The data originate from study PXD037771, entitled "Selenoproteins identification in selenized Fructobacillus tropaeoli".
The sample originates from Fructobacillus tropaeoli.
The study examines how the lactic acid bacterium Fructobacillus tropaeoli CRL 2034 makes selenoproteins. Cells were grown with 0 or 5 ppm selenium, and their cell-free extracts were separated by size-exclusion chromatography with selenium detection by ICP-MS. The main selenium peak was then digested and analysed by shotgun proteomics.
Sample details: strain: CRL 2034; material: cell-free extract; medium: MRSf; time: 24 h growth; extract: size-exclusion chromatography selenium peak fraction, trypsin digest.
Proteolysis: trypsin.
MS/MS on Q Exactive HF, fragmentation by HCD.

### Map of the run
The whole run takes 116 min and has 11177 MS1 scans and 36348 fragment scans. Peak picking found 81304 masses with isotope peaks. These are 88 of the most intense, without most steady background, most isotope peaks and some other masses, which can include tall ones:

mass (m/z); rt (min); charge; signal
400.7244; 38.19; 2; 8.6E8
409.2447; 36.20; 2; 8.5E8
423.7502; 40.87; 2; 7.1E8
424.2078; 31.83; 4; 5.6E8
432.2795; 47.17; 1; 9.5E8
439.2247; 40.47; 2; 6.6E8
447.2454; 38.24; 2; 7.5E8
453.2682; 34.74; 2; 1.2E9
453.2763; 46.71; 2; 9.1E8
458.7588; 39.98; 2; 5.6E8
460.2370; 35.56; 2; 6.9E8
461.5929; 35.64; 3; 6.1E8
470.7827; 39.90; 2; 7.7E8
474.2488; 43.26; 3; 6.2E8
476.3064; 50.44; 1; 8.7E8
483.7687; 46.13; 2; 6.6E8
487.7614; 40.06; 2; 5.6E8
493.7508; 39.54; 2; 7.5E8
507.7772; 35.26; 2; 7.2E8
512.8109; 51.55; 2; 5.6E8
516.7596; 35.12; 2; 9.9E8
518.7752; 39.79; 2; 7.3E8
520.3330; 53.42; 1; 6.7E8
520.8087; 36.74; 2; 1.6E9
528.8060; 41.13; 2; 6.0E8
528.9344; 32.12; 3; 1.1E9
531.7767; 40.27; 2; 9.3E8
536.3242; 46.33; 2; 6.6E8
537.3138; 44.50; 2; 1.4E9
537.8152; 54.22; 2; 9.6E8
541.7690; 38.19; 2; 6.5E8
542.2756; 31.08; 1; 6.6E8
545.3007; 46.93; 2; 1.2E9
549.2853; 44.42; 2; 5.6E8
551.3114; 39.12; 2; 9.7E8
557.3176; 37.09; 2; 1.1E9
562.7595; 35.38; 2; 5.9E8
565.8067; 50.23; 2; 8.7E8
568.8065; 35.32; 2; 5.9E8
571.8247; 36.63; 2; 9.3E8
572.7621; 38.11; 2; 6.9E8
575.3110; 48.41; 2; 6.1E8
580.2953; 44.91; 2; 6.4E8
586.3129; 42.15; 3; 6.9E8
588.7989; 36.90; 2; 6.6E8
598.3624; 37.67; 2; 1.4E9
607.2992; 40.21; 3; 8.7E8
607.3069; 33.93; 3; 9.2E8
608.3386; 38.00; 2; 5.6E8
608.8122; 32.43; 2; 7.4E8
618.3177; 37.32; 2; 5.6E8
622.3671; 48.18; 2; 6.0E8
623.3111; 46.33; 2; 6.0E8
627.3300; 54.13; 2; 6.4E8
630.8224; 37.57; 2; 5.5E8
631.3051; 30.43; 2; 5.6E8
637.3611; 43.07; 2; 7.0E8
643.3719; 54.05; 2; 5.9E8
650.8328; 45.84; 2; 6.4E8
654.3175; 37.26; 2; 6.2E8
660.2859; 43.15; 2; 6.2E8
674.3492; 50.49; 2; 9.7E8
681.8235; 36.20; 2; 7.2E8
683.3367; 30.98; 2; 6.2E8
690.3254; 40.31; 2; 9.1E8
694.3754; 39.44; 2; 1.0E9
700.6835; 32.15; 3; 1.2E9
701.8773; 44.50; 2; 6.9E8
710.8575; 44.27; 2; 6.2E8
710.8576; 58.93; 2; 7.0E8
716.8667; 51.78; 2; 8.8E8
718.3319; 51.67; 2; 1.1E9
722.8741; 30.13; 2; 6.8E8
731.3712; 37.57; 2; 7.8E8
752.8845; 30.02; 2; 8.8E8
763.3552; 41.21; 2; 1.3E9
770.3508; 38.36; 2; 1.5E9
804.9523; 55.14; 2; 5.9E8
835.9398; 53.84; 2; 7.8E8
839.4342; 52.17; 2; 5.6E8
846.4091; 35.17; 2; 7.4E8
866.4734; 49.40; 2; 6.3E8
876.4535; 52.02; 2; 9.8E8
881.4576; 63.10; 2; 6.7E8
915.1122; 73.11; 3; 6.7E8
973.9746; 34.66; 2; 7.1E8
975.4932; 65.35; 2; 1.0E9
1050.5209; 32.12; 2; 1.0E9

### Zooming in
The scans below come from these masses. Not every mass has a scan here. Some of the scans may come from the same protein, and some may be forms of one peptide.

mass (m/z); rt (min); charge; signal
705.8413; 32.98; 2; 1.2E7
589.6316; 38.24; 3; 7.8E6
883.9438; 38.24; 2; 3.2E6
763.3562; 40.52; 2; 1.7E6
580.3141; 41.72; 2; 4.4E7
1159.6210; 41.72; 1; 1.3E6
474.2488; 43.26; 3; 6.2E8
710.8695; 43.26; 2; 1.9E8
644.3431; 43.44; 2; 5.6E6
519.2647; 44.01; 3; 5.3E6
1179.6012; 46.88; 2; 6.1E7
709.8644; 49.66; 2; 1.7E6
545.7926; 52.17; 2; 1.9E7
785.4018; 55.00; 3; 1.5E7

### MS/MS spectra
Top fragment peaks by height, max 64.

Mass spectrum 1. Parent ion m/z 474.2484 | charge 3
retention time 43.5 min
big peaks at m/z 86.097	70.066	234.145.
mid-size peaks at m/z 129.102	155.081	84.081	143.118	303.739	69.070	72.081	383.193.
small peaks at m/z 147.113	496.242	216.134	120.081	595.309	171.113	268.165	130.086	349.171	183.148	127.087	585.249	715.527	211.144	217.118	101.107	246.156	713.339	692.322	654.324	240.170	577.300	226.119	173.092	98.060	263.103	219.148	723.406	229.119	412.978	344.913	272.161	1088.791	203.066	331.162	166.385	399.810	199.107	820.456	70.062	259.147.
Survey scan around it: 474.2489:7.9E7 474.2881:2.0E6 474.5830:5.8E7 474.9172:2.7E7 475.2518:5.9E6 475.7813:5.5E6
Best match: IPGIDSDKVFDSK
P(correct): 0.99
Source protein: Or a related oxidoreductase (FadH2) (R53137_KAKDMLNK_00078, A0ABN9YIA0)
Peak assignments: 70.066 imm P, 72.081 imm V, 84.081 imm K-NH3, 86.097 imm L/I, 101.107 imm K, 120.081 imm F, 127.087 int(PG-CO), 129.102 y1-H2O, 130.086 y1-NH3, 143.118 int(GI-CO), 147.113 y1, 155.081 int(PG), 171.113 int(GI), 183.148 a2, 203.066 int(DS), 211.144 b2, 216.134 y2-H2O, 217.118 y2-NH3, 229.119 int(ID), 234.145 y2, 240.170 a3, 263.103 int(FD), 268.165 b3, 331.162 y3-H2O, 349.171 y3, 383.193 int(PGID), 496.242 y4, 585.249 int(PGIDSD), 595.309 y5, 654.324 y12^2, 723.406 y6

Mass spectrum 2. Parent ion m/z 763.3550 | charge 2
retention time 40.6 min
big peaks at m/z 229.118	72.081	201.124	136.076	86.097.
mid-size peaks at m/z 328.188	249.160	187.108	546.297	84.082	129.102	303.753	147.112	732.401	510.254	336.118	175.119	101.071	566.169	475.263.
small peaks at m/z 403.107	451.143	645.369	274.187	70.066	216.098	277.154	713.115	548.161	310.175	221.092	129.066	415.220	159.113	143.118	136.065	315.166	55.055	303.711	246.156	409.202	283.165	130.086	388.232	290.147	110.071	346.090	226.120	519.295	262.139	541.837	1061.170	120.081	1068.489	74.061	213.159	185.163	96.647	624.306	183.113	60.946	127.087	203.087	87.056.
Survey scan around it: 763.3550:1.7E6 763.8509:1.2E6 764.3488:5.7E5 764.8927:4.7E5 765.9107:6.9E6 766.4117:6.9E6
Best match: DLVSGAQSEETFDK
P(correct): 0.99
Source protein: Or a related oxidoreductase (FadH2) (R53137_KAKDMLNK_00078, A0ABN9YIA0)
Peak assignments: 72.081 imm V, 74.061 imm T, 84.082 imm K-NH3, 86.097 imm L/I, 101.071 imm Q, 120.081 imm F, 129.066 int(GA), 129.102 y1-H2O, 130.086 y1-NH3, 147.112 y1, 159.113 int(VS-CO), 185.163 int(LV-CO), 187.108 int(VS), 201.124 a2, 213.159 int(LV), 216.098 int(QS), 229.118 b2, 262.139 y2, 310.175 b3-H2O, 315.166 int(VSGA), 328.188 b3, 409.202 y3, 415.220 b4, 510.254 y4

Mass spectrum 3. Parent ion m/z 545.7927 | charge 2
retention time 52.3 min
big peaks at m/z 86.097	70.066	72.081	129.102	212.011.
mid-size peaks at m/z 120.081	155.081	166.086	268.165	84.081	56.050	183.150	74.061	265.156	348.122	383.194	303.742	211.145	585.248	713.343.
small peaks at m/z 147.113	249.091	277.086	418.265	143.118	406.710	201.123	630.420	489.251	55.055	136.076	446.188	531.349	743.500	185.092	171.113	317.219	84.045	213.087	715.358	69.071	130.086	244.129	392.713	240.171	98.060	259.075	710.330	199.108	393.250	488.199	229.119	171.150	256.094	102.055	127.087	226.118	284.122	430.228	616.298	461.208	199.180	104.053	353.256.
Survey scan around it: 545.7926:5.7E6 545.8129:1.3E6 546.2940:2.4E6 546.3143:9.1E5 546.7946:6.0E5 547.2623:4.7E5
Against scan 1, this peptide measures about 330.15 Da lighter. Recurring here: scan 1's b2 and b3. Moved by the same mass, divided by the ion's charge: scan 1's y4 to 166.086 (y1 here), y5 to 265.156 (y2 here), y6 to 393.250 (y3 here), y12^2 to 489.251 (y9^2 here).
Best match: IPGIDSDKVF
P(correct): 0.70
Close rivals: other [0.30]
Source protein: Or a related oxidoreductase (FadH2) (R53137_KAKDMLNK_00078, A0ABN9YIA0), if the peptide is right
Peak assignments: 70.066 imm P, 72.081 imm V, 84.081 imm K-NH3, 86.097 imm L/I, 120.081 imm F, 127.087 int(PG-CO), 143.118 int(GI-CO), 155.081 int(PG), 166.086 y1, 171.113 int(GI), 183.150 a2, 201.123 int(ID-CO), 211.145 b2, 229.119 int(ID), 240.171 a3, 244.129 int(DK), 265.156 y2, 268.165 b3, 383.194 int(PGID), 393.250 y3, 430.228 int(SDKV), 446.188 int(DSDK), 489.251 y9^2, 710.330 y6

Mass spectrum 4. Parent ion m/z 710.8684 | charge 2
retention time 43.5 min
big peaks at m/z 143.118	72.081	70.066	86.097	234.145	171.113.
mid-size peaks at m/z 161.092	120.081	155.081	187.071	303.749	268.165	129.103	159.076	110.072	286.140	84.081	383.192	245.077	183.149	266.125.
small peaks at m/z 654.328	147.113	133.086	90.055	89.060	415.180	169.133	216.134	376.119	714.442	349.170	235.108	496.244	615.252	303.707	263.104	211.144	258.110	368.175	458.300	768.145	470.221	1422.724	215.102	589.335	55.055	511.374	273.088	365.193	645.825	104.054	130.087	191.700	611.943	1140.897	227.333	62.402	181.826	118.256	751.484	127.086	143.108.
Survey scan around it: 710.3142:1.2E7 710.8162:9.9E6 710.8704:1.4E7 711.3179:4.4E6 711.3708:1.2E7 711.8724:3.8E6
Same neutral mass as scan 1, at another charge and at about the same time. The peaks in common include scan 1's b2, b3, y1, y2, y3, y4 and y12^2.
Best match: IPGIDSDKVFDSK
P(correct): 0.99
Source protein: Or a related oxidoreductase (FadH2) (R53137_KAKDMLNK_00078, A0ABN9YIA0)
Peak assignments: 70.066 imm P, 72.081 imm V, 84.081 imm K-NH3, 86.097 imm L/I, 120.081 imm F, 129.103 y1-H2O, 130.087 y1-NH3, 147.113 y1, 183.149 a2, 211.144 b2, 216.134 y2-H2O, 234.145 y2, 268.165 b3, 286.140 int(GID), 349.170 y3, 383.192 int(PGID), 470.221 int(PGIDS), 496.244 y4, 654.328 y12^2

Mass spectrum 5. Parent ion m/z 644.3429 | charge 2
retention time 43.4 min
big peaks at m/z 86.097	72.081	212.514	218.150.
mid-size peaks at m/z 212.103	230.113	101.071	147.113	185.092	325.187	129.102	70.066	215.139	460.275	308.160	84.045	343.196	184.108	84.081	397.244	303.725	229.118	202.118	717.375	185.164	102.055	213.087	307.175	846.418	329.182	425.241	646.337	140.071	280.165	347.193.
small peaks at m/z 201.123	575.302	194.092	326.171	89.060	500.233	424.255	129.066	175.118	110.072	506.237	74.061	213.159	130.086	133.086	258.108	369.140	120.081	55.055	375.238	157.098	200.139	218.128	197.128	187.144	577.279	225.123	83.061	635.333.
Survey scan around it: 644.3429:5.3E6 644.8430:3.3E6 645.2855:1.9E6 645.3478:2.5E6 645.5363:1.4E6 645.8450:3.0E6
Best match: QTLVEAADLEAK
P(correct): 0.99
Source protein: Or a related oxidoreductase (FadH2) (R53137_KAKDMLNK_00078, A0ABN9YIA0)
Peak assignments: 72.081 imm V, 74.061 imm T, 84.045 imm E-H2O, 84.081 imm K-NH3, 86.097 imm L/I, 101.071 a1, 102.055 imm E, 129.102 y1-H2O, 130.086 y1-NH3, 147.113 y1, 185.164 int(LV-CO), 187.144 int(TL-CO), 197.128 int(TL-H2O), 200.139 y2-H2O, 201.123 y2-NH3, 202.118 a2, 212.103 b2-H2O, 213.087 b2-NH3, 213.159 int(LV), 215.139 int(TL), 218.150 y2, 229.118 int(VE), 230.113 b2, 258.108 int(AAD), 325.187 b3-H2O, 326.171 b3-NH3, 329.182 y3-H2O, 343.196 b3, 347.193 y3, 424.255 b4-H2O, 425.241 b4-NH3, 460.275 y4, 575.302 y5, 635.333 parent-H2O^2, 646.337 y6, 717.375 y7, 846.418 y8

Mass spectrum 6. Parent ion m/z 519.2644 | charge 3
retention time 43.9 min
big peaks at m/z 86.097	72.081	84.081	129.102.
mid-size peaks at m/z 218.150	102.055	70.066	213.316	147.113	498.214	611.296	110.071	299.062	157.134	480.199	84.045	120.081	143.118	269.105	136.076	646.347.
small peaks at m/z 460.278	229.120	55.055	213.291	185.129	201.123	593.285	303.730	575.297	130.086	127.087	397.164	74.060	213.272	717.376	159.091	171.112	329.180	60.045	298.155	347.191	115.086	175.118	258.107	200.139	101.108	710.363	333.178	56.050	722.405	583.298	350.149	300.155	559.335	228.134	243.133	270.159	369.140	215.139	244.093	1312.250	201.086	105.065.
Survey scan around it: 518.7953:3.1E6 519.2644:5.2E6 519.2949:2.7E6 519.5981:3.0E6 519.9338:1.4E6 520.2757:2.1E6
Relative to scan 5, the neutral mass is about 268.10 Da heavier. Shared peaks include that scan's y1, y2, y3, y4, y5, y6 and y7. Moved by the same mass: that scan's b2 to 498.214 (b4 here), b3 to 611.296 (b5 here).
Best match: HMQTLVEAADLEAK
P(correct): 0.99
Source protein: Or a related oxidoreductase (FadH2) (R53137_KAKDMLNK_00078, A0ABN9YIA0)
Peak assignments: 72.081 imm V, 74.060 y1^2, 84.045 imm E-H2O, 84.081 imm K-NH3, 86.097 imm L/I, 101.108 imm K, 102.055 imm E, 110.071 imm H, 129.102 y1-H2O, 130.086 y1-NH3, 147.113 y1, 200.139 y2-H2O, 201.086 int(EA), 201.123 y2-NH3, 215.139 int(TL), 218.150 y2, 229.120 int(VE), 243.133 int(LE), 258.107 int(AAD), 269.105 b2, 300.155 int(VEA), 329.180 y3-H2O, 347.191 y3, 397.164 b3, 460.278 y4, 480.199 b4-H2O, 498.214 b4, 575.297 y5, 583.298 a5, 593.285 b5-H2O, 611.296 b5, 646.347 y6, 710.363 b6, 717.376 y7

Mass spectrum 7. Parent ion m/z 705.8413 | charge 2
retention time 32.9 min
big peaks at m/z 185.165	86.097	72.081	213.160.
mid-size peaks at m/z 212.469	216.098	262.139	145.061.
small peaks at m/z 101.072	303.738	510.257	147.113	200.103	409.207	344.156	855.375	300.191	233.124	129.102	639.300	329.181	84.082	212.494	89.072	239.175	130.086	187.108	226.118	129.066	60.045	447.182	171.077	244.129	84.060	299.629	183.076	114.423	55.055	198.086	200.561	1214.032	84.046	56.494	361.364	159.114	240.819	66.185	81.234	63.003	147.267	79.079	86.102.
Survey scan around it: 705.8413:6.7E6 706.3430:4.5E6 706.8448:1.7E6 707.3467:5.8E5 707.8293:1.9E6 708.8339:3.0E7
Compared with scan 2, this peptide measures about 115.03 Da lighter. The peaks in common include that scan's y1, y2, y3 and y4. Shifted by that mass: that scan's b3 to 213.160 (b2 here), b4 to 300.191 (b3 here).
Best match: LVSGAQSEETFDK
P(correct): 0.99
Source protein: Or a related oxidoreductase (FadH2) (R53137_KAKDMLNK_00078, A0ABN9YIA0)
Peak assignments: 60.045 imm S, 72.081 imm V, 84.046 imm E-H2O, 84.082 imm K-NH3, 86.097 imm L/I, 101.072 imm Q, 129.066 int(GA), 129.102 y1-H2O, 130.086 y1-NH3, 145.061 int(SG), 147.113 y1, 159.114 int(VS-CO), 185.165 a2, 187.108 int(VS), 198.086 int(QS-H2O), 200.103 int(AQ), 213.160 b2, 216.098 int(QS), 244.129 y2-H2O, 262.139 y2, 300.191 b3, 344.156 int(SGAQ), 409.207 y3, 510.257 y4, 639.300 y5, 855.375 y7

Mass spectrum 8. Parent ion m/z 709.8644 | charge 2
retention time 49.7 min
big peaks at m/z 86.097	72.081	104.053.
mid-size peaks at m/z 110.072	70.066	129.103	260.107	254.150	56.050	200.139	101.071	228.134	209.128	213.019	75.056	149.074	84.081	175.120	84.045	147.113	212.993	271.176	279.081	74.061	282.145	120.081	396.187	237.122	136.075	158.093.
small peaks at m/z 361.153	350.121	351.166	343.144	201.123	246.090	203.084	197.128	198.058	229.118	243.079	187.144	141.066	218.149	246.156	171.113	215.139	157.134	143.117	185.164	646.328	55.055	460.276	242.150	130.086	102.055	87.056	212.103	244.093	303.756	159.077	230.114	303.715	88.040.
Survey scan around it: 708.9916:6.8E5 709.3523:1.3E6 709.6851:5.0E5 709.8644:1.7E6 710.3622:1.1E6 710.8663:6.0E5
Against scan 5, this peptide measures about 131.04 Da heavier. The peaks in common include scan 5's y1, y2, y4 and y6. Shifted by that mass: scan 5's b2 to 361.153 (b3 here).
Best match: MQTLVEAADLEAK
P(correct): 0.70
Close rivals: other [0.30]
Source protein: Or a related oxidoreductase (FadH2) (R53137_KAKDMLNK_00078, A0ABN9YIA0), if the peptide is right
Peak assignments: 72.081 imm V, 74.061 imm T, 84.045 imm E-H2O, 84.081 imm K-NH3, 86.097 imm L/I, 88.040 imm D, 101.071 imm Q, 102.055 imm E, 104.053 imm M, 129.103 y1-H2O, 130.086 y1-NH3, 147.113 y1, 200.139 y2-H2O, 201.123 y2-NH3, 218.149 y2, 243.079 b2-NH3, 260.107 b2, 343.144 b3-H2O, 361.153 b3, 460.276 y4, 646.328 y6

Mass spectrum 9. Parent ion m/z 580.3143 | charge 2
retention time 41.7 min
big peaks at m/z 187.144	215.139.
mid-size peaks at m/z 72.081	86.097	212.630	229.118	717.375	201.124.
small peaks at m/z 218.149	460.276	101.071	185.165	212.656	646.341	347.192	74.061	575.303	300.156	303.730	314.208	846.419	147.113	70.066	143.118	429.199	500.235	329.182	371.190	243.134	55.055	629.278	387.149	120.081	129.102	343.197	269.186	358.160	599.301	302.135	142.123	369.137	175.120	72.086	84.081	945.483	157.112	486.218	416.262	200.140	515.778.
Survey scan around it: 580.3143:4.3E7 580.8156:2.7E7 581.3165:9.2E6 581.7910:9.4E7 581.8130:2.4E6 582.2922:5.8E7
Against scan 5, the neutral mass is about 128.06 Da lighter. Recurring here: that scan's y1, y2, y3, y4, y5, y6, y7 and y8. Moved by the same mass: that scan's b3 to 215.139 (b2 here).
Best match: TLVEAADLEAK
P(correct): 0.99
Source protein: Or a related oxidoreductase (FadH2) (R53137_KAKDMLNK_00078, A0ABN9YIA0)
Peak assignments: 72.081 imm V, 74.061 a1, 84.081 imm K-NH3, 86.097 imm L/I, 129.102 y1-H2O, 147.113 y1, 187.144 a2, 200.140 y2-H2O, 201.124 y2-NH3, 215.139 b2, 218.149 y2, 229.118 int(VE), 243.134 int(LE), 300.156 int(VEA), 314.208 b3, 329.182 y3-H2O, 347.192 y3, 358.160 int(DLE), 371.190 int(VEAA), 387.149 int(EAAD), 429.199 int(ADLE), 460.276 y4, 575.303 y5, 646.341 y6, 717.375 y7, 846.419 y8, 945.483 y9

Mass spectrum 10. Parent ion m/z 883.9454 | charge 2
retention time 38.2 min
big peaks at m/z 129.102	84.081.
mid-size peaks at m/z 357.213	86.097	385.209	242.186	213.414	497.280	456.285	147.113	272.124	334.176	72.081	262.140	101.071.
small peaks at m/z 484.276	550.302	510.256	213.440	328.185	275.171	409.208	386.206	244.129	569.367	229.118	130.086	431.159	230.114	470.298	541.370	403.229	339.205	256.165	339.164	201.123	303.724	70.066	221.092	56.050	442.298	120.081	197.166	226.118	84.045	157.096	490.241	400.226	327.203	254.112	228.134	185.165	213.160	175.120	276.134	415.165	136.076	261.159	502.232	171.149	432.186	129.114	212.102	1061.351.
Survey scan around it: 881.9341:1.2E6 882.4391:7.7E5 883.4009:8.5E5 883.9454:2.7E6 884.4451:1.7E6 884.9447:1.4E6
Compared with scan 2, the neutral mass is about 241.18 Da heavier. Recurring here: scan 2's y1, y2, y3 and y4. Shifted by that mass: scan 2's b2 to 470.298 (b4 here), b3 to 569.367 (b5 here).
Best match: IKDLVSGAQSEETFDK
P(correct): 0.99
Source protein: Or a related oxidoreductase (FadH2) (R53137_KAKDMLNK_00078, A0ABN9YIA0)
Peak assignments: 72.081 imm V, 84.045 imm E-H2O, 84.081 imm K-NH3, 86.097 imm L/I, 101.071 imm Q, 120.081 imm F, 129.102 y1-H2O, 130.086 y1-NH3, 147.113 y1, 242.186 b2, 244.129 y2-H2O, 262.140 y2, 328.185 int(DLV), 339.205 b3-H2O, 357.213 b3, 409.208 y3, 456.285 int(KDLV), 470.298 b4, 510.256 y4, 541.370 a5, 569.367 b5

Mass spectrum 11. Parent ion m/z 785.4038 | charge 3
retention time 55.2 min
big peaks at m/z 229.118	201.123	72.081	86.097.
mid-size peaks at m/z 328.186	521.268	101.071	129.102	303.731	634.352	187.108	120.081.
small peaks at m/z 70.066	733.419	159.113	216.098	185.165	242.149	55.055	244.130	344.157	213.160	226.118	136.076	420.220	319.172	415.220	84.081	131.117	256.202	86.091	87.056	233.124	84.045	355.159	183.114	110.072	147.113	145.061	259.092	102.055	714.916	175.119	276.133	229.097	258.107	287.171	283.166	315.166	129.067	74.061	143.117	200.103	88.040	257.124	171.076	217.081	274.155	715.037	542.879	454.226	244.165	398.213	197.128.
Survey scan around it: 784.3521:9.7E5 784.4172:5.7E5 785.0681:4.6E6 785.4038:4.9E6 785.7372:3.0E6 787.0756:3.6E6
Best match: DLVSGAQSEETFDKIVITTGSR picked at isotope +1
P(correct): 0.90
Source protein: Or a related oxidoreductase (FadH2) (R53137_KAKDMLNK_00078, A0ABN9YIA0)
Peak assignments: 72.081 imm V, 74.061 imm T, 84.045 imm E-H2O, 84.081 imm K-NH3, 86.097 imm L/I, 88.040 a1, 101.071 imm Q, 102.055 imm E, 120.081 imm F, 129.067 int(GA), 145.061 int(SG), 159.113 int(VS-CO), 175.119 y1, 185.165 int(LV-CO), 187.108 int(VS), 200.103 int(AQ), 201.123 a2, 213.160 int(LV), 216.098 int(QS), 217.081 int(SE), 229.118 b2, 244.130 int(DK), 257.124 int(GAQ), 259.092 int(EE), 315.166 int(VSGA), 319.172 y3, 328.186 b3, 344.157 int(SGAQ), 415.220 b4, 420.220 y4, 454.226 b5-H2O, 521.268 y5, 634.352 y6, 733.419 y7

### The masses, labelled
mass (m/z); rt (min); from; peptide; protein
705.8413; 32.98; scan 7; LVSGAQSEETFDK; Or a related oxidoreductase (FadH2) (A0ABN9YIA0)
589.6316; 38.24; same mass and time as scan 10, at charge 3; IKDLVSGAQSEETFDK; Or a related oxidoreductase (FadH2) (A0ABN9YIA0)
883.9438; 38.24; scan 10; IKDLVSGAQSEETFDK; Or a related oxidoreductase (FadH2) (A0ABN9YIA0)
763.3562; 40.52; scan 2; DLVSGAQSEETFDK; Or a related oxidoreductase (FadH2) (A0ABN9YIA0)
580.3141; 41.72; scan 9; TLVEAADLEAK; Or a related oxidoreductase (FadH2) (A0ABN9YIA0)
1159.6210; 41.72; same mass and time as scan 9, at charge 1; TLVEAADLEAK; Or a related oxidoreductase (FadH2) (A0ABN9YIA0)
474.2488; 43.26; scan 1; IPGIDSDKVFDSK; Or a related oxidoreductase (FadH2) (A0ABN9YIA0)
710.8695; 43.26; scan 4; IPGIDSDKVFDSK; Or a related oxidoreductase (FadH2) (A0ABN9YIA0)
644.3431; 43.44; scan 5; QTLVEAADLEAK; Or a related oxidoreductase (FadH2) (A0ABN9YIA0)
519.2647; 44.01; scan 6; HMQTLVEAADLEAK; Or a related oxidoreductase (FadH2) (A0ABN9YIA0)
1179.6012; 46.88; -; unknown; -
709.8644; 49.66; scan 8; MQTLVEAADLEAK (uncertain); Or a related oxidoreductase (FadH2) (A0ABN9YIA0), if the peptide is right
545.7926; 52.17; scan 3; IPGIDSDKVF (uncertain); Or a related oxidoreductase (FadH2) (A0ABN9YIA0), if the peptide is right
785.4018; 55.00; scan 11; DLVSGAQSEETFDKIVITTGSR picked at isotope +1; Or a related oxidoreductase (FadH2) (A0ABN9YIA0)

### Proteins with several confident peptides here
- Scans 1, 2, 4, 5, 6, 7, 9, 10 and 11: 8 peptides of Or a related oxidoreductase (FadH2) (R53137_KAKDMLNK_00078, A0ABN9YIA0). These scans cover residues 74-87, 91-114 and 120-132 of its 446 residues. Scans 3 and 8 may belong here too.